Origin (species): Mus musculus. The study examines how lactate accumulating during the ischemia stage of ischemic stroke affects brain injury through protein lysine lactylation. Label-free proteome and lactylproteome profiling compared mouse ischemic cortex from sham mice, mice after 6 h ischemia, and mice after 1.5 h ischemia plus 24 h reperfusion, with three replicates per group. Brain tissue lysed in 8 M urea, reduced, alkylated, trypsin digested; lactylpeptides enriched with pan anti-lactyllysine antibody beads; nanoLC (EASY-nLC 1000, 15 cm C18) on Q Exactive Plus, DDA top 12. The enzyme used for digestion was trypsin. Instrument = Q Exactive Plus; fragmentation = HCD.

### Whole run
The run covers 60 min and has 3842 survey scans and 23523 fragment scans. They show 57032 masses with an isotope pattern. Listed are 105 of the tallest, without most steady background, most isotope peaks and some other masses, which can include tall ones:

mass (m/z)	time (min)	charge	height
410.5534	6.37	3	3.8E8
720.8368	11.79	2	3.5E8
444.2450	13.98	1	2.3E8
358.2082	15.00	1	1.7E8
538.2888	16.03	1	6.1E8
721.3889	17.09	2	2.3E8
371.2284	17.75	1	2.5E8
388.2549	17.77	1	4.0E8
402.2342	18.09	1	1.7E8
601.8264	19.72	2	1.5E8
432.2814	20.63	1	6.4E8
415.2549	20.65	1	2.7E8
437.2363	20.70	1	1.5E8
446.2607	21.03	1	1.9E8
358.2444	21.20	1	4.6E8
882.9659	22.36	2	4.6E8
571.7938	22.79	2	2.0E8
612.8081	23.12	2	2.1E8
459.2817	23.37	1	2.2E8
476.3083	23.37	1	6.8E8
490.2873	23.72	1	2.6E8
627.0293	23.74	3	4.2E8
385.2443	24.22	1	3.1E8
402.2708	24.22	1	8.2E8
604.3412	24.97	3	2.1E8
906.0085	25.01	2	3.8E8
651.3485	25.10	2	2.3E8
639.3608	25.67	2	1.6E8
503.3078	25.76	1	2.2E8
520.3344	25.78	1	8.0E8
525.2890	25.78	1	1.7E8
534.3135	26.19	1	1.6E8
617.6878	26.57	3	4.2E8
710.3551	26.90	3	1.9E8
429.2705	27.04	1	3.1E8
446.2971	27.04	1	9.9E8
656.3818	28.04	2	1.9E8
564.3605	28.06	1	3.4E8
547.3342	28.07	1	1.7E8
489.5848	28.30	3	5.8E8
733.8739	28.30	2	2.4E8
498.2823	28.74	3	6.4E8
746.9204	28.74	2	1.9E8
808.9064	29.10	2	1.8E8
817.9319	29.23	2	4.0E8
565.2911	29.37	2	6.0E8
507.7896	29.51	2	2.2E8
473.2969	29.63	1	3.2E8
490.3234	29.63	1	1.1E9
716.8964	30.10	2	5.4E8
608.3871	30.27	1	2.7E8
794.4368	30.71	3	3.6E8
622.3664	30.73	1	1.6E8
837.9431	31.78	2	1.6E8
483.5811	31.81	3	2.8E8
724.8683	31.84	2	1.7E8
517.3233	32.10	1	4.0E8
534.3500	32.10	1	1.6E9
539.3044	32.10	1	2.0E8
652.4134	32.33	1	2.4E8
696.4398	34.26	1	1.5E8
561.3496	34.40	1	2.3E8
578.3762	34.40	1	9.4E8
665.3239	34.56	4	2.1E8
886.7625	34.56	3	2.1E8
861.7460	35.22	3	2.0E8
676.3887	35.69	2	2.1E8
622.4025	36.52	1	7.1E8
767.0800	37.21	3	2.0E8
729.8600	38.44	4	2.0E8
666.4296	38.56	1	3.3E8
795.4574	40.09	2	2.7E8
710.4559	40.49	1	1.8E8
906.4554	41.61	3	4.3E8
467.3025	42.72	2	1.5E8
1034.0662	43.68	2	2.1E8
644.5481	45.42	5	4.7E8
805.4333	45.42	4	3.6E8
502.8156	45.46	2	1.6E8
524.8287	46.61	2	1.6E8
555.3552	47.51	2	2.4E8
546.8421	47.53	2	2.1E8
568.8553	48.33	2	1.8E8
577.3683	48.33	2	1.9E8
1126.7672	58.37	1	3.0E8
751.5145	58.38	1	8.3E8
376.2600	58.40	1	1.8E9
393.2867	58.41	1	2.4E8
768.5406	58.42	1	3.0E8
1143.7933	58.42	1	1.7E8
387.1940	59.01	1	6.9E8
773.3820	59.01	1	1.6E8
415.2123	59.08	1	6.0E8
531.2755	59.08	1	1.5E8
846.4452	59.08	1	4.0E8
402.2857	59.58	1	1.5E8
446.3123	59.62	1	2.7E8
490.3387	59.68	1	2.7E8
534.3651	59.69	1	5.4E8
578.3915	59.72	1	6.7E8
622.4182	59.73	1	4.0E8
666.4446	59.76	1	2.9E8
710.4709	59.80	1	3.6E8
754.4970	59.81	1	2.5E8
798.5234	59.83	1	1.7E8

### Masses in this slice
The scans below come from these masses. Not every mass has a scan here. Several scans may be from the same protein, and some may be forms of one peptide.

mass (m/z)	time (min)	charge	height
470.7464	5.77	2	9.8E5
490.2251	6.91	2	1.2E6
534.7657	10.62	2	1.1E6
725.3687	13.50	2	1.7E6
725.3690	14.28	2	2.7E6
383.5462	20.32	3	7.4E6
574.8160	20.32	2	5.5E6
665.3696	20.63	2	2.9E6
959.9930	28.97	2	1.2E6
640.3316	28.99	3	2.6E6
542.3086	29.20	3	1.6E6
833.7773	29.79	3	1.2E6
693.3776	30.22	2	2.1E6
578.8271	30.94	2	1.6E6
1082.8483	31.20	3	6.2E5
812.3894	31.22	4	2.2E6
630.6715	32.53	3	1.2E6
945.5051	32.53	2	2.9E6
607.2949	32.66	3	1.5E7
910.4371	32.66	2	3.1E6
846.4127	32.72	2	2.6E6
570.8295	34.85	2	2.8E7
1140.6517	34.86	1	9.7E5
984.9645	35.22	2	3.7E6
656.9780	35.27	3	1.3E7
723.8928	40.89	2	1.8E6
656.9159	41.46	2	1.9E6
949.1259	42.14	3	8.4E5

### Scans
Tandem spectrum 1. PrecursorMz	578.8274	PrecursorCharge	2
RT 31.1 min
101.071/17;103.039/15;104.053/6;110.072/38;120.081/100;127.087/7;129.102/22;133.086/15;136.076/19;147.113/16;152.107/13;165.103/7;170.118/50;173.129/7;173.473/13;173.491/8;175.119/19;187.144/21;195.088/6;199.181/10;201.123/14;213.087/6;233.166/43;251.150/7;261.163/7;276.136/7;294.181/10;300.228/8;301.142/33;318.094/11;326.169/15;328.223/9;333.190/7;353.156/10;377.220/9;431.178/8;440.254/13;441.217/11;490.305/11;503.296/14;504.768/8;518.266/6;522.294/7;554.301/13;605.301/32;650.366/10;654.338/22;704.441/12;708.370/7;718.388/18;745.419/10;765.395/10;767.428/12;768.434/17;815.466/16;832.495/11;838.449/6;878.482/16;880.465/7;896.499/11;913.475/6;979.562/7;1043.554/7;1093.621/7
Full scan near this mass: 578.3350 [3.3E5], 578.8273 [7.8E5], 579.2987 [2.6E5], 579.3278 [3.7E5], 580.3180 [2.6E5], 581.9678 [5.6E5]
Top candidate: IFQK[hydroxyisobutyryl]LM[Oxidation]FK
Probability: 75%
Alternative assignments: none of these (prob. 25%)
Annotation:
m/z 101.071: imm. Q
m/z 104.053: imm. M
m/z 120.081: imm. F
m/z 129.102: y1-H2O+
m/z 147.113: y1+
m/z 233.166: a2+
m/z 261.163: b2+
m/z 294.181: y2+
m/z 377.220: y3-CH4SO+
m/z 441.217: y3+
m/z 490.305: y4-CH4SO+
m/z 554.301: y4+
m/z 768.434: y5+
m/z 832.495: y6-CH4SO+
m/z 896.499: y6+
m/z 979.562: y7-CH4SO+
m/z 1043.554: y7+

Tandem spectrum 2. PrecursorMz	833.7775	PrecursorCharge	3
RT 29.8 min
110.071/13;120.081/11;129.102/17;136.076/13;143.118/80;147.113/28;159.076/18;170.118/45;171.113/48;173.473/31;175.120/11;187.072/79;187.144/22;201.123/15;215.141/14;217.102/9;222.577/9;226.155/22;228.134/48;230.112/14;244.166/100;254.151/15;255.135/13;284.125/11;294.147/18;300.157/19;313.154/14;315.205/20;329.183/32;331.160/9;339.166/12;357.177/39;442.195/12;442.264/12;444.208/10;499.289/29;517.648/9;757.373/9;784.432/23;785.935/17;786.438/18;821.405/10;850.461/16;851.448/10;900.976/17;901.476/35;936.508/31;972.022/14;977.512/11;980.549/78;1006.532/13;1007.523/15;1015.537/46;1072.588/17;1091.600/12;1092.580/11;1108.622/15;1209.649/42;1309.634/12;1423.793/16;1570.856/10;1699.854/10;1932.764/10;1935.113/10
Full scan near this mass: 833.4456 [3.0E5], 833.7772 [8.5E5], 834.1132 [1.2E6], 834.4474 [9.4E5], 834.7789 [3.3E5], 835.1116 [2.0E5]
Top candidate: GLGEISAATEFK[hydroxyisobutyryl]TQPVREPSAPK
Probability: 90%
Alternative assignments: none
Annotation:
m/z 120.081: imm. F
m/z 129.102: y1-H2O+
m/z 143.118: a2+
m/z 147.113: y1+
m/z 159.076: int. SA
m/z 171.113: b2+
m/z 187.072: int. GE
m/z 201.123: int. IS
m/z 226.155: y2-H2O+
m/z 228.134: b3+
m/z 230.112: int. TQ
m/z 244.166: y2+
m/z 300.157: int. LGE
m/z 315.205: y3+
m/z 329.183: a4+
m/z 331.160: int. SAAT
m/z 339.166: b4-H2O+
m/z 357.177: b4+
m/z 499.289: y5+
m/z 784.432: y7+
m/z 785.935: y13++
m/z 786.438: y13++ isotope
m/z 850.461: y14++
m/z 900.976: y15++
m/z 901.476: y15++ isotope
m/z 936.508: b17++
m/z 972.022: y17++
m/z 980.549: y9+
m/z 1006.532: y18-H2O++
m/z 1015.537: y18++
m/z 1091.600: y10-NH3+
m/z 1108.622: y10+
m/z 1209.649: y11+
m/z 1423.793: y12+
m/z 1570.856: y13+

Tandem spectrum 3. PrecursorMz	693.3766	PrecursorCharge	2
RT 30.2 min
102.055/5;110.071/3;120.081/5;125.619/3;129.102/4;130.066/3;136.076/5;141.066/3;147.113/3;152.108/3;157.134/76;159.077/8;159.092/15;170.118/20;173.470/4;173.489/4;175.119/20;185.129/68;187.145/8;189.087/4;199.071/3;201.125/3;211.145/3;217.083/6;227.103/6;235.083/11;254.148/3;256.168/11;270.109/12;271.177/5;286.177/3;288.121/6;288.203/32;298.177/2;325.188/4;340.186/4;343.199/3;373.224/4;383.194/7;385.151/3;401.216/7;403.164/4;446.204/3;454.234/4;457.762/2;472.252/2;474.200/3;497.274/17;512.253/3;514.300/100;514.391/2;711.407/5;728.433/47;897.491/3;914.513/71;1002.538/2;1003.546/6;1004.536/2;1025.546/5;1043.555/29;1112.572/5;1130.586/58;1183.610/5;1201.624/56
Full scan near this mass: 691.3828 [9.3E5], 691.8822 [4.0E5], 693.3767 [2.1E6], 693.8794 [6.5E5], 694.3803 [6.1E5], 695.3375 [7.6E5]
Top candidate: ALASEWK[hydroxyisobutyryl]PEIR
Probability: 90%
Alternative assignments: none
Annotation:
m/z 102.055: imm. E
m/z 141.066: int. AS-H2O
m/z 157.134: a2+
m/z 159.077: int. AS
m/z 159.092: imm. W
m/z 175.119: y1+
m/z 185.129: b2+
m/z 189.087: int. SE-CO
m/z 199.071: int. SE-H2O
m/z 217.083: int. SE
m/z 227.103: int. PE
m/z 256.168: b3+
m/z 270.109: int. ASE-H2O
m/z 271.177: y2-NH3+
m/z 288.121: int. ASE
m/z 288.203: y2+
m/z 325.188: b4-H2O+
m/z 340.186: int. PEI
m/z 343.199: b4+
m/z 385.151: int. SEW-H2O
m/z 403.164: int. SEW
m/z 454.234: b5-H2O+
m/z 457.762: y6++
m/z 474.200: int. ASEW
m/z 497.274: y4-NH3+
m/z 514.300: y4+
m/z 711.407: y5-NH3+
m/z 728.433: y5+
m/z 897.491: y6-NH3+
m/z 914.513: y6+
m/z 1025.546: y7-H2O+
m/z 1043.555: y7+
m/z 1112.572: y8-H2O+
m/z 1130.586: y8+
m/z 1183.610: y9-H2O+
m/z 1201.624: y9+

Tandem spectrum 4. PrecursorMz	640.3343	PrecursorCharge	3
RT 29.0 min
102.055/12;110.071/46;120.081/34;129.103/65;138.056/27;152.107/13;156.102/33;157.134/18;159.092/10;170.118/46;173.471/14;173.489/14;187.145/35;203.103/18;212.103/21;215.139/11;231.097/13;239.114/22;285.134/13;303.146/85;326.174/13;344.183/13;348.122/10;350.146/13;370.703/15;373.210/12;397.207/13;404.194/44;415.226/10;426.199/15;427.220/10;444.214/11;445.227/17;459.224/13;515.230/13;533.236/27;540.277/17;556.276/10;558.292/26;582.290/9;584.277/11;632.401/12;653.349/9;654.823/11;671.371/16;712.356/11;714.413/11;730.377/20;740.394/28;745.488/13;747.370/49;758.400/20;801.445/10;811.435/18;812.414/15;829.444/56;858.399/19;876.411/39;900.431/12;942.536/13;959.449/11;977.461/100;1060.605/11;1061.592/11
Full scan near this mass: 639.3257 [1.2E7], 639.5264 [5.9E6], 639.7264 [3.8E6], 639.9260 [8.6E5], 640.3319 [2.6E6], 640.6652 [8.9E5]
Top candidate: VKGDGTISAITEK[hydroxyisobutyryl]ETHF
Probability: 90%
Alternative assignments: none
Annotation:
m/z 102.055: imm. E
m/z 110.071: imm. H
m/z 120.081: imm. F
m/z 187.145: int. TI-CO
m/z 203.103: int. TE-CO
m/z 215.139: int. TI
m/z 231.097: int. TE
m/z 239.114: int. TH
m/z 285.134: y2-H2O+
m/z 303.146: y2+
m/z 326.174: int. EK[hydroxyisobutyryl]-H2O
m/z 344.183: int. EK[hydroxyisobutyryl]
m/z 370.703: b8-H2O++
m/z 373.210: int. TISA
m/z 404.194: y3+
m/z 415.226: b9++
m/z 515.230: y4-H2O+
m/z 533.236: y4+
m/z 540.277: b6-H2O+
m/z 558.292: b6+
m/z 582.290: int. K[hydroxyisobutyryl]ETH
m/z 671.371: b7+
m/z 740.394: b8-H2O+
m/z 747.370: y5+
m/z 758.400: b8+
m/z 801.445: a9+
m/z 811.435: b9-H2O+
m/z 812.414: b9-NH3+
m/z 829.444: b9+
m/z 858.399: y6-H2O+
m/z 876.411: y6+
m/z 942.536: b10+
m/z 959.449: y7-H2O+
m/z 977.461: y7+

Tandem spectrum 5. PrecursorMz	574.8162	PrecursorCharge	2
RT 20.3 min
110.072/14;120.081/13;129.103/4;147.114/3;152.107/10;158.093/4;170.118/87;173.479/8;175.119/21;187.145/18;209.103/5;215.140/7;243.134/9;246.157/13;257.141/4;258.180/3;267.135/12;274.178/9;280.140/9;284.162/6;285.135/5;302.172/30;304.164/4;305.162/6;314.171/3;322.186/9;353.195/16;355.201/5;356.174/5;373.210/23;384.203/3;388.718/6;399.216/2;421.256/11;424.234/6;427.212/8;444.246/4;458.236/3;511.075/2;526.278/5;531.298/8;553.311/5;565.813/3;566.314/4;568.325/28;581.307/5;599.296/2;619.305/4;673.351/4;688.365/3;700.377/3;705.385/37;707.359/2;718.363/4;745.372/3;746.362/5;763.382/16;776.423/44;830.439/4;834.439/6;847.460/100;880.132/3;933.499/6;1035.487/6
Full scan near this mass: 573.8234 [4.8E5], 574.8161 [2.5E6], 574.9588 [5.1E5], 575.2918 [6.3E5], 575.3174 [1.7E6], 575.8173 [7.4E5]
Top candidate: SK[hydroxyisobutyryl]AAHFVFR
Probability: 90%
Alternative assignments: none
Annotation:
m/z 110.072: imm. H
m/z 120.081: imm. F
m/z 158.093: y1-NH3+
m/z 175.119: y1+
m/z 209.103: int. AH
m/z 257.141: int. HF-CO
m/z 274.178: a2+
m/z 280.140: int. AAH
m/z 284.162: b2-H2O+
m/z 285.135: int. HF
m/z 302.172: b2+
m/z 305.162: y2-NH3+
m/z 322.186: y2+
m/z 353.195: y5++
m/z 355.201: b3-H2O+
m/z 356.174: b6-NH3++
m/z 373.210: b3+
m/z 384.203: int. HFV
m/z 388.718: y6++
m/z 421.256: y3+
m/z 424.234: y7++
m/z 427.212: int. AAHF
m/z 444.246: b4+
m/z 531.298: y8++
m/z 553.311: a5+
m/z 565.813: precursor-H2O++
m/z 566.314: precursor-H2O++ isotope
m/z 568.325: y4+
m/z 581.307: b5+
m/z 688.365: y5-NH3+
m/z 705.385: y5+
m/z 776.423: y6+
m/z 830.439: y7-NH3+
m/z 847.460: y7+

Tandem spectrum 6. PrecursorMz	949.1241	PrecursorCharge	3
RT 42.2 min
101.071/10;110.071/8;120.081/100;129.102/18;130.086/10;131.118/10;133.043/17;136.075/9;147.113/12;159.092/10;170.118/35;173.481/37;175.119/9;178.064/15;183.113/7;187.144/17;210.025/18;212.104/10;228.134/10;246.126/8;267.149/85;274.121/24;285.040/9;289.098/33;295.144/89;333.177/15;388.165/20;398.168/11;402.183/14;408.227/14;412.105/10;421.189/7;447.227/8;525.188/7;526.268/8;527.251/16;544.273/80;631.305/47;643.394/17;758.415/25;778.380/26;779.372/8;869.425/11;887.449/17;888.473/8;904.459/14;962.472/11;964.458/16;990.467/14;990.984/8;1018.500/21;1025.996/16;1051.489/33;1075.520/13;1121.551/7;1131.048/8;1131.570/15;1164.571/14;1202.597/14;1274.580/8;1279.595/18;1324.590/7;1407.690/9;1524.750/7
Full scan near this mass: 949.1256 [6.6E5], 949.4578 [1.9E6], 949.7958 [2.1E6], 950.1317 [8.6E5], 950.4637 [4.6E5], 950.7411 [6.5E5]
Top candidate: FFLC[Carbamidomethyl]QVAGDAK[hydroxyisobutyryl]DKDISWFSPNGEK
Probability: 80%
Alternative assignments: FFLC[Carbamidomethyl]QVAGDAKDK[hydroxyisobutyryl]DISWFSPNGEK (prob. 5%)
Annotation under the best match:
m/z 101.071: imm. Q
m/z 120.081: imm. F
m/z 129.102: y1-H2O+
m/z 130.086: y1-NH3+
m/z 133.043: imm. C(cam)
m/z 147.113: y1+
m/z 159.092: imm. W
m/z 212.104: int. PN
m/z 228.134: int. QV
m/z 246.126: int. LC[Carbamidomethyl]-CO
m/z 267.149: a2+
m/z 274.121: int. LC[Carbamidomethyl]
m/z 289.098: int. C[Carbamidomethyl]Q
m/z 295.144: b2+
m/z 333.177: y3+
m/z 388.165: int. C[Carbamidomethyl]QV
m/z 398.168: int. PNGE
m/z 402.183: int. LC[Carbamidomethyl]Q
m/z 408.227: b3+
m/z 421.189: int. FLC[Carbamidomethyl]
m/z 447.227: y4+
m/z 526.268: y5-H2O+
m/z 527.251: y5-NH3+
m/z 544.273: y5+
m/z 631.305: y6+
m/z 778.380: y7+
m/z 904.459: y15++
m/z 964.458: y8+
m/z 990.467: y17++
m/z 1025.996: y18++
m/z 1051.489: y9+
m/z 1075.520: y19++
m/z 1131.048: y20-NH3++
m/z 1164.571: y10+
m/z 1279.595: y11+
m/z 1407.690: y12+

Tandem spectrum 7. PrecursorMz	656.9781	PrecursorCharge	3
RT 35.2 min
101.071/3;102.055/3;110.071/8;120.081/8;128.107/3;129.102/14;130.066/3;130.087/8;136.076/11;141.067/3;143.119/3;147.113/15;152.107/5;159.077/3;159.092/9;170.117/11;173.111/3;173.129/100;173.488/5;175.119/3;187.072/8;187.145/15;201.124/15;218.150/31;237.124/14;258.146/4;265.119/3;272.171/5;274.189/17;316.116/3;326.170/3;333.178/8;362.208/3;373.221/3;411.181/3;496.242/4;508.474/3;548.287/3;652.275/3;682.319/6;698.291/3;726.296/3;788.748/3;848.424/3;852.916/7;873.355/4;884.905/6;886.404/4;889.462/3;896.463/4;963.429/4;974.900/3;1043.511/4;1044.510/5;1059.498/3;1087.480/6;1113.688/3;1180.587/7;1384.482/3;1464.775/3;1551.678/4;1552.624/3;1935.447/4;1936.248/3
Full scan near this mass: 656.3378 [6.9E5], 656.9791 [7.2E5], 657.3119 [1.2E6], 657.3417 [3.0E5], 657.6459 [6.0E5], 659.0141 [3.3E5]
Top candidate: SLGEESWHFK[hydroxyisobutyryl]WYDAK
Probability: 90%
Alternative assignments: none
Annotation:
m/z 102.055: imm. E
m/z 110.071: imm. H
m/z 120.081: imm. F
m/z 129.102: y1-H2O+
m/z 130.087: y1-NH3+
m/z 136.076: imm. Y
m/z 147.113: y1+
m/z 159.077: int. GE-CO
m/z 159.092: imm. W
m/z 173.129: a2+
m/z 187.072: int. GE
m/z 201.124: b2+
m/z 218.150: y2+
m/z 258.146: b3+
m/z 316.116: int. GEE
m/z 333.178: y3+
m/z 362.208: int. FK[hydroxyisobutyryl]
m/z 411.181: int. SWH
m/z 496.242: y4+
m/z 548.287: int. FK[hydroxyisobutyryl]W
m/z 682.319: y5+
m/z 884.905: y13++
m/z 1180.587: y8+

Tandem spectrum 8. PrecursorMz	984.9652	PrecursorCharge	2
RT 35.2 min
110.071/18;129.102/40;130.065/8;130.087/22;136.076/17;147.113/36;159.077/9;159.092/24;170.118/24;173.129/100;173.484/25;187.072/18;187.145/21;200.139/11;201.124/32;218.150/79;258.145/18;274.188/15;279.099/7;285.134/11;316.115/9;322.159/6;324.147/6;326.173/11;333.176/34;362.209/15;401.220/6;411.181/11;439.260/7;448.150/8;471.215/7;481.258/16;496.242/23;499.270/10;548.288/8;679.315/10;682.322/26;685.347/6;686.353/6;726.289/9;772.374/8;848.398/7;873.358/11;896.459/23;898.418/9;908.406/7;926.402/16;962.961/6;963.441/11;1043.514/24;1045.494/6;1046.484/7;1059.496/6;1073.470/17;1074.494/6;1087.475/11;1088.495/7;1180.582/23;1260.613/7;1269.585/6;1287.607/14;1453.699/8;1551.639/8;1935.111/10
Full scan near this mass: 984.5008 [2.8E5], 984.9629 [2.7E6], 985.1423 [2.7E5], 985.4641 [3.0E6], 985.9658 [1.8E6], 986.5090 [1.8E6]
The same neutral mass as scan 7, in a different charge state and at about the same time. Recurring here: scan 7's b2+, b3+, y1+, y2+, y3+, y4+, y5+ and y8+.
Top candidate: SLGEESWHFK[hydroxyisobutyryl]WYDAK
Probability: 90%
Alternative assignments: none
Annotation:
m/z 110.071: imm. H
m/z 129.102: y1-H2O+
m/z 130.087: y1-NH3+
m/z 136.076: imm. Y
m/z 147.113: y1+
m/z 159.077: int. GE-CO
m/z 159.092: imm. W
m/z 173.129: a2+
m/z 187.072: int. GE
m/z 200.139: y2-H2O+
m/z 201.124: b2+
m/z 218.150: y2+
m/z 258.145: b3+
m/z 279.099: int. YD
m/z 285.134: int. HF
m/z 316.115: int. GEE
m/z 324.147: int. WH
m/z 333.176: y3+
m/z 362.209: int. FK[hydroxyisobutyryl]
m/z 401.220: int. K[hydroxyisobutyryl]W
m/z 411.181: int. SWH
m/z 471.215: int. WHF
m/z 496.242: y4+
m/z 499.270: int. HFK[hydroxyisobutyryl]
m/z 548.288: int. FK[hydroxyisobutyryl]W
m/z 679.315: int. K[hydroxyisobutyryl]WYD
m/z 682.322: y5+
m/z 685.347: int. WHFK[hydroxyisobutyryl]
m/z 896.459: y6+
m/z 926.402: b8+
m/z 1043.514: y7+
m/z 1073.470: b9+
m/z 1180.582: y8+
m/z 1269.585: b10-H2O+
m/z 1287.607: b10+
m/z 1453.699: y10+

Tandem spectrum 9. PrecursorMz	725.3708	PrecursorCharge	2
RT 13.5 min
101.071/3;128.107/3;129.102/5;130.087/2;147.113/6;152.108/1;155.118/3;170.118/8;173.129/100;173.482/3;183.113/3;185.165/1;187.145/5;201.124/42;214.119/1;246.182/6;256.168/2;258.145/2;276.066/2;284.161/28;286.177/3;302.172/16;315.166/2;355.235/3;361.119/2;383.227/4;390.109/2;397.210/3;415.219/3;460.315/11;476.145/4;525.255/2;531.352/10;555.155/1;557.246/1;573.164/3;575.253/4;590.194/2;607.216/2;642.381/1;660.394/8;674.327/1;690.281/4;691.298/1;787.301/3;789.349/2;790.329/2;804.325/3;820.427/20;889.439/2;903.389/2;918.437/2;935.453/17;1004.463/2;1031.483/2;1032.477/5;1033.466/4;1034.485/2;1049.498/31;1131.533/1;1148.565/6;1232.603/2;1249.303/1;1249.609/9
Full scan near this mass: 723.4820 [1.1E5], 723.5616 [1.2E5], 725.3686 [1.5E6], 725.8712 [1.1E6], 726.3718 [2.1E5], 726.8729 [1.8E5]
Top candidate: TVTVNDC[Carbamidomethyl]EAK[hydroxyisobutyryl]VK
Probability: 90%
Alternative assignments: none
Annotation:
m/z 129.102: y1-H2O+
m/z 130.087: y1-NH3+
m/z 147.113: y1+
m/z 173.129: a2+
m/z 183.113: b2-H2O+
m/z 201.124: b2+
m/z 214.119: int. VN
m/z 246.182: y2+
m/z 276.066: int. DC[Carbamidomethyl]
m/z 284.161: b3-H2O+
m/z 286.177: int. AK[hydroxyisobutyryl]
m/z 302.172: b3+
m/z 315.166: int. TVN
m/z 361.119: int. C[Carbamidomethyl]EA
m/z 383.227: b4-H2O+
m/z 390.109: int. NDC[Carbamidomethyl]
m/z 397.210: int. EAK[hydroxyisobutyryl]-H2O
m/z 415.219: int. EAK[hydroxyisobutyryl]
m/z 460.315: y3+
m/z 476.145: int. DC[Carbamidomethyl]EA
m/z 525.255: y8++
m/z 531.352: y4+
m/z 575.253: int. C[Carbamidomethyl]EAK[hydroxyisobutyryl]
m/z 642.381: y5-H2O+
m/z 660.394: y5+
m/z 820.427: y6+
m/z 935.453: y7+
m/z 1031.483: y8-H2O+
m/z 1032.477: y8-NH3+
m/z 1049.498: y8+
m/z 1131.533: y9-NH3+
m/z 1148.565: y9+
m/z 1249.609: y10+

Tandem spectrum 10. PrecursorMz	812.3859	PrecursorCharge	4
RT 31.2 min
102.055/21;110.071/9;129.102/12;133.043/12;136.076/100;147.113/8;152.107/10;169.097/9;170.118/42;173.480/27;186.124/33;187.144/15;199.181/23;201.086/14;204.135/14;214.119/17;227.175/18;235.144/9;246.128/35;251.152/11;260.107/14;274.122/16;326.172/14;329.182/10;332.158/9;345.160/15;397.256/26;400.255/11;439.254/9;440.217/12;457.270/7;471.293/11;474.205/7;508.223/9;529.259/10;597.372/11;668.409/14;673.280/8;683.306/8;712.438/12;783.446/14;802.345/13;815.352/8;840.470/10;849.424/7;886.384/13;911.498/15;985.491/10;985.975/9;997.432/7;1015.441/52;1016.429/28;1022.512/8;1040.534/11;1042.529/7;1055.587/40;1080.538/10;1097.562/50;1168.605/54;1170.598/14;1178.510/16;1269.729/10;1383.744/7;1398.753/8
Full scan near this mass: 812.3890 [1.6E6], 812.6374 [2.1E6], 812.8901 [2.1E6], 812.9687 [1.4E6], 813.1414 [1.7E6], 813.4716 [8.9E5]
Top candidate: NVDKNDEAEYVC[Carbamidomethyl]IAENK[hydroxyisobutyryl]AGEQDASIHLK
Probability: 85%
Alternative assignments: none of these (prob. 15%)
Annotation:
m/z 102.055: imm. E
m/z 110.071: imm. H
m/z 129.102: y1-H2O+
m/z 133.043: imm. C(cam)
m/z 136.076: imm. Y
m/z 147.113: y1+
m/z 186.124: a2+
m/z 201.086: int. EA
m/z 214.119: b2+
m/z 246.128: int. C[Carbamidomethyl]I-CO
m/z 251.152: int. IH
m/z 260.107: int. VC[Carbamidomethyl]
m/z 274.122: int. C[Carbamidomethyl]I
m/z 329.182: int. NK[hydroxyisobutyryl]
m/z 345.160: int. C[Carbamidomethyl]IA
m/z 397.256: y3+
m/z 440.217: b4-NH3+
m/z 474.205: int. C[Carbamidomethyl]IAE
m/z 508.223: b9++
m/z 529.259: int. AENK[hydroxyisobutyryl]
m/z 597.372: y5+
m/z 668.409: y6+
m/z 783.446: y7+
m/z 802.345: b14-H2O++
m/z 815.352: b7+
m/z 886.384: b8+
m/z 911.498: y8+
m/z 985.491: y17++
m/z 997.432: b9-H2O+
m/z 1015.441: b9+
m/z 1022.512: y9-H2O+
m/z 1040.534: y9+
m/z 1080.538: y10-NH3+
m/z 1097.562: y10+
m/z 1168.605: y11+
m/z 1178.510: b10+

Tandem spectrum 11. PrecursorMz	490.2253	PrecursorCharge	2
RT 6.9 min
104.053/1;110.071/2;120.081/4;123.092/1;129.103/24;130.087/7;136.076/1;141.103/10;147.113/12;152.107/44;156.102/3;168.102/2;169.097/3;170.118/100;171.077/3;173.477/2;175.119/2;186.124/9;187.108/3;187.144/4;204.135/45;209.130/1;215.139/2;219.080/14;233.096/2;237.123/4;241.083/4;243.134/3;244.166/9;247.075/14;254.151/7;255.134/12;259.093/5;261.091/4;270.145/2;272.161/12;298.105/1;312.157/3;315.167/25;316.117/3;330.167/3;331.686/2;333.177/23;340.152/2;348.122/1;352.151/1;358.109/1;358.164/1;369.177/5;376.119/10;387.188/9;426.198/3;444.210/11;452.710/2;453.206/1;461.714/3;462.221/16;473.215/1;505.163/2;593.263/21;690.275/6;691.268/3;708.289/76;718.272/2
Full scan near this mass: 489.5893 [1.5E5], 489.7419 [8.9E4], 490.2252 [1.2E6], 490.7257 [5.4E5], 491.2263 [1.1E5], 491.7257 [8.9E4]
Top candidate: GK[hydroxyisobutyryl]DMEEGK
Probability: 90%
Alternative assignments: none
Annotation:
m/z 104.053: imm. M
m/z 129.103: y1-H2O+
m/z 130.087: y1-NH3+
m/z 147.113: y1+
m/z 186.124: y2-H2O+
m/z 187.108: y2-NH3+
m/z 204.135: y2+
m/z 219.080: int. DM-CO
m/z 233.096: int. ME-CO
m/z 241.083: int. EE-H2O
m/z 244.166: a2+
m/z 247.075: int. DM
m/z 254.151: b2-H2O+
m/z 255.134: b2-NH3+
m/z 259.093: int. EE
m/z 261.091: int. ME
m/z 272.161: b2+
m/z 298.105: int. EEG-H2O
m/z 315.167: y3-H2O+
m/z 316.117: int. EEG
m/z 330.167: int. K[hydroxyisobutyryl]D
m/z 333.177: y3+
m/z 358.109: int. DME-H2O
m/z 369.177: b3-H2O+
m/z 376.119: int. DME
m/z 387.188: b3+
m/z 444.210: y4-H2O+
m/z 452.710: y7-H2O++
m/z 453.206: y7-NH3++
m/z 461.714: y7++
m/z 462.221: y4+
m/z 505.163: int. DMEE
m/z 593.263: y5+
m/z 690.275: y6-H2O+
m/z 691.268: y6-NH3+
m/z 708.289: y6+

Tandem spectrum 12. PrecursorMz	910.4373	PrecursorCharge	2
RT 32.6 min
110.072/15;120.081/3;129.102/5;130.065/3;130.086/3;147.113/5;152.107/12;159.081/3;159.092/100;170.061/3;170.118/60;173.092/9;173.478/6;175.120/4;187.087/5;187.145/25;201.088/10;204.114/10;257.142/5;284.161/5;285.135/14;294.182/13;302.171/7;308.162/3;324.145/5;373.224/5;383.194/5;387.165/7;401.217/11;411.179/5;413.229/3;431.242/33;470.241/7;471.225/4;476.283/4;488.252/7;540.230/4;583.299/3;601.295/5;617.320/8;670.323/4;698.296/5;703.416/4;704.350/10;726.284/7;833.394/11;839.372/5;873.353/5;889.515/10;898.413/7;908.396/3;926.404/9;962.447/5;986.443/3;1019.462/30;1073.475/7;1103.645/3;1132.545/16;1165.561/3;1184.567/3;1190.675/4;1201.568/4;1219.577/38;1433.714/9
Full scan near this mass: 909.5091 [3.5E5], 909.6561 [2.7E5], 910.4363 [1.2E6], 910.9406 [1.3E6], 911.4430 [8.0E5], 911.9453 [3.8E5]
Top candidate: AEWK[hydroxyisobutyryl]SLGEESWHFK
Probability: 90%
Alternative assignments: none
Annotation:
m/z 110.072: imm. H
m/z 120.081: imm. F
m/z 129.102: y1-H2O+
m/z 130.086: y1-NH3+
m/z 147.113: y1+
m/z 159.092: imm. W
m/z 173.092: a2+
m/z 201.088: b2+
m/z 257.142: int. HF-CO
m/z 284.161: int. K[hydroxyisobutyryl]S-H2O
m/z 285.135: int. HF
m/z 294.182: y2+
m/z 302.171: int. K[hydroxyisobutyryl]S
m/z 324.145: int. WH
m/z 373.224: int. WK[hydroxyisobutyryl]-CO
m/z 387.165: b3+
m/z 401.217: int. WK[hydroxyisobutyryl]
m/z 411.179: int. SWH
m/z 413.229: y3-H2O+
m/z 431.242: y3+
m/z 470.241: int. WK[hydroxyisobutyryl]S-H2O
m/z 488.252: int. WK[hydroxyisobutyryl]S
m/z 601.295: b4+
m/z 617.320: y4+
m/z 670.323: b5-H2O+
m/z 704.350: y5+
m/z 833.394: y6+
m/z 962.447: y7+
m/z 1019.462: y8+
m/z 1132.545: y9+
m/z 1201.568: y10-H2O+
m/z 1219.577: y10+
m/z 1433.714: y11+

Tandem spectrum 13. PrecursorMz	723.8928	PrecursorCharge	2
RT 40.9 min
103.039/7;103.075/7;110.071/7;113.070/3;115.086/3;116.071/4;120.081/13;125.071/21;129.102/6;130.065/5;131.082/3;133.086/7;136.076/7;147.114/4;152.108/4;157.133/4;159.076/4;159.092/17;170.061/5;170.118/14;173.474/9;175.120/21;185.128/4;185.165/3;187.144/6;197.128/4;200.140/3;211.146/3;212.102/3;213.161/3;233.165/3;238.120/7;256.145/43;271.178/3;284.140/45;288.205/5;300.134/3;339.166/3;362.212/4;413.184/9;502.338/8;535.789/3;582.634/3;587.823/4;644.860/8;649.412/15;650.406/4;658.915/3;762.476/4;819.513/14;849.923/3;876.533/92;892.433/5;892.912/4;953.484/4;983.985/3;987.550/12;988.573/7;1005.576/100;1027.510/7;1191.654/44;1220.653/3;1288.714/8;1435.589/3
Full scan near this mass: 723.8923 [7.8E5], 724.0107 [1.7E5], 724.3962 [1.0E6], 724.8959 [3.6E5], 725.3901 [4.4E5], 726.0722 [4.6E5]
Top candidate: GTPWEGGLFK[hydroxyisobutyryl]LR
Probability: 90%
Alternative assignments: none
Annotation:
m/z 120.081: imm. F
m/z 131.082: a2+
m/z 159.076: b2+
m/z 159.092: imm. W
m/z 175.120: y1+
m/z 238.120: b3-H2O+
m/z 256.145: int. PW-CO
m/z 271.178: y2-NH3+
m/z 284.140: int. PW
m/z 288.205: y2+
m/z 362.212: int. FK[hydroxyisobutyryl]
m/z 413.184: int. PWE
m/z 502.338: y3+
m/z 587.823: y9-NH3++
m/z 644.860: y10++
m/z 649.412: y4+
m/z 819.513: y6+
m/z 876.533: y7+
m/z 1005.576: y8+
m/z 1191.654: y9+
m/z 1288.714: y10+

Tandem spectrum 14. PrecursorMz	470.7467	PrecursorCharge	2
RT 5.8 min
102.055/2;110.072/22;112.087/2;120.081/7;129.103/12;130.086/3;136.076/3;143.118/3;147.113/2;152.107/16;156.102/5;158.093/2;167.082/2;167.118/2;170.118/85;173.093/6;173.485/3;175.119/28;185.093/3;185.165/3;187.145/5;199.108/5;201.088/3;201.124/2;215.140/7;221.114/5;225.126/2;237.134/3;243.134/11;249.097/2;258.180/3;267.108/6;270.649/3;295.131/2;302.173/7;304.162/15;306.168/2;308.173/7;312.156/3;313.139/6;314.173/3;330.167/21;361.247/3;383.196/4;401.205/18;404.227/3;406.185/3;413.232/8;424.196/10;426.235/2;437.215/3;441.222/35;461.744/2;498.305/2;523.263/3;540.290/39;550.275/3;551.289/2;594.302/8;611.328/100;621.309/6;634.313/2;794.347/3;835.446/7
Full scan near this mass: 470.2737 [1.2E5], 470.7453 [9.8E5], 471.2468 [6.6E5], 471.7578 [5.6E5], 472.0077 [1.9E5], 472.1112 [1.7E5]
Top candidate: DK[hydroxyisobutyryl]AVHER
Probability: 90%
Alternative assignments: none
Annotation:
m/z 102.055: imm. E
m/z 110.072: imm. H
m/z 112.087: imm. R-NH3
m/z 158.093: y1-NH3+
m/z 175.119: y1+
m/z 237.134: int. VH
m/z 249.097: int. HE-H2O
m/z 267.108: int. HE
m/z 270.649: y4++
m/z 302.173: a2+
m/z 304.162: y2+
m/z 306.168: y5++
m/z 308.173: int. AVH
m/z 312.156: b2-H2O+
m/z 313.139: b2-NH3+
m/z 330.167: b2+
m/z 383.196: b3-H2O+
m/z 401.205: b3+
m/z 404.227: y6-H2O++
m/z 413.232: y6++
m/z 424.196: y3-NH3+
m/z 437.215: int. AVHE
m/z 441.222: y3+
m/z 461.744: precursor-H2O++
m/z 523.263: y4-NH3+
m/z 540.290: y4+
m/z 594.302: y5-NH3+
m/z 611.328: y5+

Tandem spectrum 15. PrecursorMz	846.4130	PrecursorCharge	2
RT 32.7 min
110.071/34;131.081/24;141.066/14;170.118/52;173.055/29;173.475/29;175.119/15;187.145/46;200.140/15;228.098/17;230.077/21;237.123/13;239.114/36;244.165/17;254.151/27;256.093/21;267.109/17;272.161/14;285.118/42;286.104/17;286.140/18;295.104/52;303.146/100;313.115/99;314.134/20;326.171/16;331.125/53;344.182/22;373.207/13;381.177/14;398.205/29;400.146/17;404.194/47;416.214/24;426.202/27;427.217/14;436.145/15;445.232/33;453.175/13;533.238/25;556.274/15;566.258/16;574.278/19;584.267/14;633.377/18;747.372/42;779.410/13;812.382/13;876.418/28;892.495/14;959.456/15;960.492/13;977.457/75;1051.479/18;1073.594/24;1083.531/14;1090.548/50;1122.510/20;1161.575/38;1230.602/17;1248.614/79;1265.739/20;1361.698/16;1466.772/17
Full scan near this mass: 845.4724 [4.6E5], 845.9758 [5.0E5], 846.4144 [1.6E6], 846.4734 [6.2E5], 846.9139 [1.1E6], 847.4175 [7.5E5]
Against scan 4, the neutral mass is about 227.17 Da lighter. Shared peaks include that scan's y2+, y3+, y4+, y5+, y6+ and y7+. Shifted by that mass: scan 4's b6+ to 331.125 (b4+ here).
Top candidate: GDGTISAITEK[hydroxyisobutyryl]ETHF
Probability: 90%
Alternative assignments: none
Annotation:
m/z 110.071: imm. H
m/z 173.055: b2+
m/z 230.077: b3+
m/z 239.114: int. TH
m/z 254.151: int. GTI-H2O
m/z 272.161: int. GTI
m/z 303.146: y2+
m/z 313.115: b4-H2O+
m/z 326.171: int. EK[hydroxyisobutyryl]-H2O
m/z 331.125: b4+
m/z 344.182: int. EK[hydroxyisobutyryl]
m/z 373.207: int. TISA
m/z 404.194: y3+
m/z 426.202: b5-H2O+
m/z 427.217: int. TEK[hydroxyisobutyryl]-H2O
m/z 445.232: int. TEK[hydroxyisobutyryl]
m/z 533.238: y4+
m/z 574.278: int. TEK[hydroxyisobutyryl]E
m/z 584.267: b7-H2O+
m/z 747.372: y5+
m/z 876.418: y6+
m/z 959.456: y7-H2O+
m/z 977.457: y7+
m/z 1090.548: y8+
m/z 1161.575: y9+
m/z 1230.602: y10-H2O+
m/z 1248.614: y10+
m/z 1361.698: y11+

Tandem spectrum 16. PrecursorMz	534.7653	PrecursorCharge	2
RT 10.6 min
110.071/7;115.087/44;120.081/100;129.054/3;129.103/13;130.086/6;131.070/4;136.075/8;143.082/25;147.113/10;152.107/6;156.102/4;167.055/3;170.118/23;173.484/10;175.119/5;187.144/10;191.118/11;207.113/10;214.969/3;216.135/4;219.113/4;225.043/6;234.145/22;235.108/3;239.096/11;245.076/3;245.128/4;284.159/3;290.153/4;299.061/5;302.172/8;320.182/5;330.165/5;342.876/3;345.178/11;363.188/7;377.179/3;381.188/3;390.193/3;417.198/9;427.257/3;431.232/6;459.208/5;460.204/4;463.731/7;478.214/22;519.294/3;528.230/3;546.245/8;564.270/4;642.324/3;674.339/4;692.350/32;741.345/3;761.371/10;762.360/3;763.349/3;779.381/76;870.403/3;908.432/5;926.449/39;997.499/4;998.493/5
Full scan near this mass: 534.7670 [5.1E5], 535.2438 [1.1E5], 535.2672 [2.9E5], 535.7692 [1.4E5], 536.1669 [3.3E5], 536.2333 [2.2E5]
Top candidate: AAFSK[hydroxyisobutyryl]DESK
Probability: 90%
Alternative assignments: none
Annotation:
m/z 115.087: a2+
m/z 120.081: imm. F
m/z 129.103: y1-H2O+
m/z 130.086: y1-NH3+
m/z 143.082: b2+
m/z 147.113: y1+
m/z 191.118: int. AF-CO
m/z 207.113: int. FS-CO
m/z 216.135: y2-H2O+
m/z 219.113: int. AF
m/z 234.145: y2+
m/z 235.108: int. FS
m/z 245.076: int. DE
m/z 284.159: int. SK[hydroxyisobutyryl]-H2O
m/z 290.153: b3+
m/z 302.172: int. SK[hydroxyisobutyryl]
m/z 330.165: int. K[hydroxyisobutyryl]D
m/z 345.178: y3-H2O+
m/z 363.188: y3+
m/z 377.179: b4+
m/z 381.188: y6-H2O++
m/z 390.193: y6++
m/z 417.198: int. SK[hydroxyisobutyryl]D
m/z 459.208: int. K[hydroxyisobutyryl]DE
m/z 460.204: y4-H2O+
m/z 463.731: y7++
m/z 478.214: y4+
m/z 546.245: int. SK[hydroxyisobutyryl]DE
m/z 564.270: int. FSK[hydroxyisobutyryl]D
m/z 674.339: y5-H2O+
m/z 692.350: y5+
m/z 761.371: y6-H2O+
m/z 762.360: y6-NH3+
m/z 779.381: y6+
m/z 908.432: y7-H2O+
m/z 926.449: y7+
m/z 997.499: y8+
m/z 998.493: y8+ isotope

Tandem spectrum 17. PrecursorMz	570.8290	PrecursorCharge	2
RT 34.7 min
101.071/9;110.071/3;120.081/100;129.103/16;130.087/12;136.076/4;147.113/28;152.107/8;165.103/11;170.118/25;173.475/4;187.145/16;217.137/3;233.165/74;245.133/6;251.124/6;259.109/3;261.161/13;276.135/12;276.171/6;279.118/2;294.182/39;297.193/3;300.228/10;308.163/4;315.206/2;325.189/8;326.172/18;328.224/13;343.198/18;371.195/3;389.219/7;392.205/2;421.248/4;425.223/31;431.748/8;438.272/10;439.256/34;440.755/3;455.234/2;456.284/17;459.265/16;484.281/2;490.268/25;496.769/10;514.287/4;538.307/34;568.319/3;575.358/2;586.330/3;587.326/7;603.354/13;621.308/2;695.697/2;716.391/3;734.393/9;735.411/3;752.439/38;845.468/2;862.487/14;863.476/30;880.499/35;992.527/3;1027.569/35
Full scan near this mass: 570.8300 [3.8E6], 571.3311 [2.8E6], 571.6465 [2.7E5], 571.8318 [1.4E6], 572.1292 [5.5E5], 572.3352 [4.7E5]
Top candidate: IFQK[hydroxyisobutyryl]LMFK
Probability: 90%
Alternative assignments: none
Annotation:
m/z 101.071: imm. Q
m/z 120.081: imm. F
m/z 129.103: y1-H2O+
m/z 130.087: y1-NH3+
m/z 147.113: y1+
m/z 217.137: int. LM-CO
m/z 233.165: a2+
m/z 245.133: int. LM
m/z 251.124: int. MF-CO
m/z 261.161: b2+
m/z 276.135: int. FQ
m/z 276.171: y2-H2O+
m/z 279.118: int. MF
m/z 294.182: y2+
m/z 300.228: int. K[hydroxyisobutyryl]L-CO
m/z 328.224: int. K[hydroxyisobutyryl]L
m/z 343.198: int. QK[hydroxyisobutyryl]
m/z 389.219: b3+
m/z 425.223: y3+
m/z 440.755: y6++
m/z 456.284: int. QK[hydroxyisobutyryl]L
m/z 459.265: int. K[hydroxyisobutyryl]LM
m/z 490.268: int. FQK[hydroxyisobutyryl]
m/z 514.287: y7++
m/z 538.307: y4+
m/z 575.358: a4+
m/z 586.330: b4-NH3+
m/z 587.326: int. QK[hydroxyisobutyryl]LM
m/z 603.354: b4+
m/z 735.411: y5-NH3+
m/z 752.439: y5+
m/z 863.476: y6-NH3+
m/z 880.499: y6+
m/z 1027.569: y7+

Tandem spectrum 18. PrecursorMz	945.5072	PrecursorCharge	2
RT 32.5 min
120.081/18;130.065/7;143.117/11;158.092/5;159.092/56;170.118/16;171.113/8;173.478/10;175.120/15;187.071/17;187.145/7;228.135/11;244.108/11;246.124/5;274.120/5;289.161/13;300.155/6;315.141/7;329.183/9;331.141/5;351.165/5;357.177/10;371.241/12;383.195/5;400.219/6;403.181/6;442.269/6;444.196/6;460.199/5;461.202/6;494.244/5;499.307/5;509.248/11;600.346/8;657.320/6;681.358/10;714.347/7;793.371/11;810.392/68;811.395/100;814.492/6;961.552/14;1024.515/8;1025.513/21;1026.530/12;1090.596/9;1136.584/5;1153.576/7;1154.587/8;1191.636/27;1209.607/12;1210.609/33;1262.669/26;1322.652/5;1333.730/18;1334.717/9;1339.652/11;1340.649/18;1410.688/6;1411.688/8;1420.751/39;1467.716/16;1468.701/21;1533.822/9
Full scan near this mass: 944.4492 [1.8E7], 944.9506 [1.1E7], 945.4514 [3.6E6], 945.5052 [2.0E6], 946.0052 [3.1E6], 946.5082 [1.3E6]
Against scan 2, the neutral mass is about 609.31 Da lighter. Shared peaks include scan 2's b2+, b3+ and b4+. Shifted by that mass: that scan's y7+ to 175.120 (y1+ here), y9+ to 371.241 (y3+ here), y10+ to 499.307 (y4+ here), y11+ to 600.346 (y5+ here), y12+ to 814.492 (y6+ here).
Top candidate: GLGEISAATEFK[hydroxyisobutyryl]TQPVR
Probability: 90%
Alternative assignments: none
Annotation:
m/z 120.081: imm. F
m/z 143.117: a2+
m/z 158.092: y1-NH3+
m/z 171.113: b2+
m/z 175.120: y1+
m/z 228.135: b3+
m/z 300.155: int. LGE
m/z 329.183: a4+
m/z 357.177: b4+
m/z 371.241: y3+
m/z 499.307: y4+
m/z 600.346: y5+
m/z 681.358: b8-H2O+
m/z 814.492: y6+
m/z 961.552: y7+
m/z 1090.596: y8+
m/z 1191.636: y9+
m/z 1262.669: y10+
m/z 1333.730: y11+
m/z 1420.751: y12+
m/z 1533.822: y13+

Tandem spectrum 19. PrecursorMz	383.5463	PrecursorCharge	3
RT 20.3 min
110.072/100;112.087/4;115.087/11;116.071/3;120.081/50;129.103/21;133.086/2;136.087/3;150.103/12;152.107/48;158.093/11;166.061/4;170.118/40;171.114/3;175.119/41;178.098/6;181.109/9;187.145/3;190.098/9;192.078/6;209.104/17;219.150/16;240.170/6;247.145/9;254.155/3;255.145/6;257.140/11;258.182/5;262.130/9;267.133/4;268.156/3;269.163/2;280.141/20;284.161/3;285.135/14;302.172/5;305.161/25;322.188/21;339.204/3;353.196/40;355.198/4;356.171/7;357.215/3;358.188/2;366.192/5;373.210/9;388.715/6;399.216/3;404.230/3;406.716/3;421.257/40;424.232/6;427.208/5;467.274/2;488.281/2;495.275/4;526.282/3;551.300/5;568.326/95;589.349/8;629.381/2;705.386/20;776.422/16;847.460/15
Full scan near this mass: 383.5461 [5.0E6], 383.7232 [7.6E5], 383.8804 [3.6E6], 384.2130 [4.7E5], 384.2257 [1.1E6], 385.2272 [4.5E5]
Same neutral mass as scan 5, in a different charge state and at about the same time. The peaks in common include scan 5's y3+, y4+, y5+, y5++, y6+, y6++, y7+ and y7++.
Top candidate: SK[hydroxyisobutyryl]AAHFVFR
Probability: 85%
Alternative assignments: none of these (prob. 15%)
Annotation:
m/z 110.072: imm. H
m/z 112.087: imm. R-NH3
m/z 120.081: imm. F
m/z 158.093: y1-NH3+
m/z 175.119: y1+
m/z 181.109: int. AH-CO
m/z 209.104: int. AH
m/z 219.150: int. FV-CO
m/z 247.145: int. FV
m/z 257.140: int. HF-CO
m/z 280.141: int. AAH
m/z 284.161: b2-H2O+
m/z 285.135: int. HF
m/z 302.172: b2+
m/z 305.161: y2-NH3+
m/z 322.188: y2+
m/z 353.196: y5++
m/z 355.198: b3-H2O+
m/z 356.171: int. AHF
m/z 357.215: int. K[hydroxyisobutyryl]AA
m/z 373.210: b3+
m/z 388.715: y6++
m/z 404.230: y3-NH3+
m/z 421.257: y3+
m/z 424.232: y7++
m/z 427.208: int. AAHF
m/z 551.300: y4-NH3+
m/z 568.326: y4+
m/z 705.386: y5+
m/z 776.422: y6+
m/z 847.460: y7+

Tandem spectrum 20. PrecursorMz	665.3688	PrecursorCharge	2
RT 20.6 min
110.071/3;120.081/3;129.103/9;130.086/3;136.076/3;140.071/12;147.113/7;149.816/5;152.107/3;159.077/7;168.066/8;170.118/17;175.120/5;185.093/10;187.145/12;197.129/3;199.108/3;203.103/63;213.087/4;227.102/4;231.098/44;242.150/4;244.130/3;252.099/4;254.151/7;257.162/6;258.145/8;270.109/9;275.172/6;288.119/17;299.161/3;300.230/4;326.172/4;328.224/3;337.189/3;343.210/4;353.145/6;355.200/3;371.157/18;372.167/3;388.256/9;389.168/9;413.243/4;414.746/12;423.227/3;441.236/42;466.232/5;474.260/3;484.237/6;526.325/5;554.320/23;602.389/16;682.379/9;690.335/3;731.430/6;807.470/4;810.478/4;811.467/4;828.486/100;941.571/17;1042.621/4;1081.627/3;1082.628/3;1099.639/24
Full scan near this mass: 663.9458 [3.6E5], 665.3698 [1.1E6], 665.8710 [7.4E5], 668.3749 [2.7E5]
Top candidate: TEGTLPEK[hydroxyisobutyryl]LQK
Probability: 90%
Alternative assignments: none
Annotation:
m/z 129.103: y1-H2O+
m/z 130.086: y1-NH3+
m/z 147.113: y1+
m/z 159.077: int. GT
m/z 199.108: int. PE-CO
m/z 203.103: a2+
m/z 213.087: b2-H2O+
m/z 227.102: int. PE
m/z 231.098: b2+
m/z 242.150: int. LQ
m/z 257.162: y2-H2O+
m/z 258.145: y2-NH3+
m/z 270.109: b3-H2O+
m/z 275.172: y2+
m/z 288.119: b3+
m/z 300.230: int. K[hydroxyisobutyryl]L-CO
m/z 328.224: int. K[hydroxyisobutyryl]L
m/z 371.157: b4-H2O+
m/z 388.256: y3+
m/z 389.168: b4+
m/z 414.746: y6++
m/z 423.227: int. PEK[hydroxyisobutyryl]-H2O
m/z 441.236: int. PEK[hydroxyisobutyryl]
m/z 484.237: b5-H2O+
m/z 554.320: int. LPEK[hydroxyisobutyryl]
m/z 602.389: y4+
m/z 682.379: int. PEK[hydroxyisobutyryl]LQ
m/z 731.430: y5+
m/z 810.478: y6-H2O+
m/z 828.486: y6+
m/z 941.571: y7+
m/z 1042.621: y8+
m/z 1081.627: y9-H2O+
m/z 1082.628: y9-H2O+ isotope
m/z 1099.639: y9+

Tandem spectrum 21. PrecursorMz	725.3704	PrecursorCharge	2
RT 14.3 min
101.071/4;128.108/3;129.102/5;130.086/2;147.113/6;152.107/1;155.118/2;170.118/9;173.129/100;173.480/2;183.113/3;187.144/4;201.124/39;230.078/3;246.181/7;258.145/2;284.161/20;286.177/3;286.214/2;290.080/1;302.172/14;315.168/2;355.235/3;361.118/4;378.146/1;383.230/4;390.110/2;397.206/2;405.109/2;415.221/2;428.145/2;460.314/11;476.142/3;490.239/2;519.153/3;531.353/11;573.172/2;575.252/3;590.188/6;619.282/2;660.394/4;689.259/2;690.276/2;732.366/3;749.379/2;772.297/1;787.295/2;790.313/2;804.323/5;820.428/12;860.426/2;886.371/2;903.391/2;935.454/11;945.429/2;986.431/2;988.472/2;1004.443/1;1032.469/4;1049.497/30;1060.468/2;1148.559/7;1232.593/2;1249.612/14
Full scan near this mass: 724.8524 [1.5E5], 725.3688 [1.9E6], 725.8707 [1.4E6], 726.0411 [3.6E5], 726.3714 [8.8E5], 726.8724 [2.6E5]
Same precursor as scan 9. The peaks in common include scan 9's y3+, y4+, y5+, y6+, y7+, y8+, y9+ and y10+.
Top candidate: TVTVNDC[Carbamidomethyl]EAK[hydroxyisobutyryl]VK
Probability: 90%
Alternative assignments: none
Annotation:
m/z 129.102: y1-H2O+
m/z 130.086: y1-NH3+
m/z 147.113: y1+
m/z 173.129: a2+
m/z 183.113: b2-H2O+
m/z 201.124: b2+
m/z 230.078: int. ND
m/z 246.181: y2+
m/z 284.161: b3-H2O+
m/z 286.177: int. AK[hydroxyisobutyryl]
m/z 290.080: int. C[Carbamidomethyl]E
m/z 302.172: b3+
m/z 315.168: int. TVN
m/z 361.118: int. C[Carbamidomethyl]EA
m/z 383.230: b4-H2O+
m/z 390.110: int. NDC[Carbamidomethyl]
m/z 397.206: int. EAK[hydroxyisobutyryl]-H2O
m/z 405.109: int. DC[Carbamidomethyl]E
m/z 415.221: int. EAK[hydroxyisobutyryl]
m/z 460.314: y3+
m/z 476.142: int. DC[Carbamidomethyl]EA
m/z 519.153: int. NDC[Carbamidomethyl]E
m/z 531.353: y4+
m/z 575.252: int. C[Carbamidomethyl]EAK[hydroxyisobutyryl]
m/z 660.394: y5+
m/z 820.428: y6+
m/z 935.454: y7+
m/z 1032.469: y8-NH3+
m/z 1049.497: y8+
m/z 1148.559: y9+
m/z 1232.593: y10-NH3+
m/z 1249.612: y10+

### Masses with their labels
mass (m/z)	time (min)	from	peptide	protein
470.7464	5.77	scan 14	DK[hydroxyisobutyryl]AVHER	Slc6a11
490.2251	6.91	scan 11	GK[hydroxyisobutyryl]DMEEGK	Ncam1
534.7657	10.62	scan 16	AAFSK[hydroxyisobutyryl]DESK	Ncam1
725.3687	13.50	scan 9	TVTVNDC[Carbamidomethyl]EAK[hydroxyisobutyryl]VK	Slc6a11
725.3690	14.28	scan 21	TVTVNDC[Carbamidomethyl]EAK[hydroxyisobutyryl]VK	Slc6a11
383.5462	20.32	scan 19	SK[hydroxyisobutyryl]AAHFVFR	Ncam1
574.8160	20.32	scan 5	SK[hydroxyisobutyryl]AAHFVFR	Ncam1
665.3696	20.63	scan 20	TEGTLPEK[hydroxyisobutyryl]LQK	Slc6a11
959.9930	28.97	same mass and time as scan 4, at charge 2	VKGDGTISAITEK[hydroxyisobutyryl]ETHF	Slc6a11
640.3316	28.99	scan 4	VKGDGTISAITEK[hydroxyisobutyryl]ETHF	Slc6a11
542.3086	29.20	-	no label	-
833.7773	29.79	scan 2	GLGEISAATEFK[hydroxyisobutyryl]TQPVREPSAPK	Ncam1
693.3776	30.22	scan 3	ALASEWK[hydroxyisobutyryl]PEIR	Ncam1
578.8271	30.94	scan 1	IFQK[hydroxyisobutyryl]LM[Oxidation]FK (uncertain)	Ncam1, if the peptide is right
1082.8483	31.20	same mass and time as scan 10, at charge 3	NVDKNDEAEYVC[Carbamidomethyl]IAENK[hydroxyisobutyryl]AGEQDASIHLK	Ncam1
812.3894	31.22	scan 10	NVDKNDEAEYVC[Carbamidomethyl]IAENK[hydroxyisobutyryl]AGEQDASIHLK	Ncam1
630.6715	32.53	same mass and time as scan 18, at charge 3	GLGEISAATEFK[hydroxyisobutyryl]TQPVR	Ncam1
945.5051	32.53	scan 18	GLGEISAATEFK[hydroxyisobutyryl]TQPVR	Ncam1
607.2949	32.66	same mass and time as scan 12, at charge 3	AEWK[hydroxyisobutyryl]SLGEESWHFK	Ncam1
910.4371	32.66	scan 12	AEWK[hydroxyisobutyryl]SLGEESWHFK	Ncam1
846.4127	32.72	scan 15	GDGTISAITEK[hydroxyisobutyryl]ETHF	Slc6a11
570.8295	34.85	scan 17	IFQK[hydroxyisobutyryl]LMFK	Ncam1
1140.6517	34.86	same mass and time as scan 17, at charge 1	IFQK[hydroxyisobutyryl]LMFK	Ncam1
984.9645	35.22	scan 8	SLGEESWHFK[hydroxyisobutyryl]WYDAK	Ncam1
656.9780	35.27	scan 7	SLGEESWHFK[hydroxyisobutyryl]WYDAK	Ncam1
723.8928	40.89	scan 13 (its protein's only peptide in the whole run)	GTPWEGGLFK[hydroxyisobutyryl]LR	Ube2i (rests on one peptide)
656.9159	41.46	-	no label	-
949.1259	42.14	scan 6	FFLC[Carbamidomethyl]QVAGDAK[hydroxyisobutyryl]DKDISWFSPNGEK (site uncertain)	Ncam1

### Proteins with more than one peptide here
- Scans 2, 3, 5, 6, 7, 8, 10, 11, 12, 16, 17, 18 and 19: 11 peptides of Neural cell adhesion molecule 1 (Ncam1, P13595). These scans cover residues 38-61, 114-121, 277-304, 536-554, 584-606, 641-651, 683-691 and 759-775 of its 1115 residues. Scan 1 may belong here too.
- Scans 4, 9, 14, 15, 20 and 21: 5 peptides of Sodium- and chloride-dependent GABA transporter 3 (Slc6a11, P31650). These scans cover residues 39-45, 571-581 and 601-627 of its 627 residues.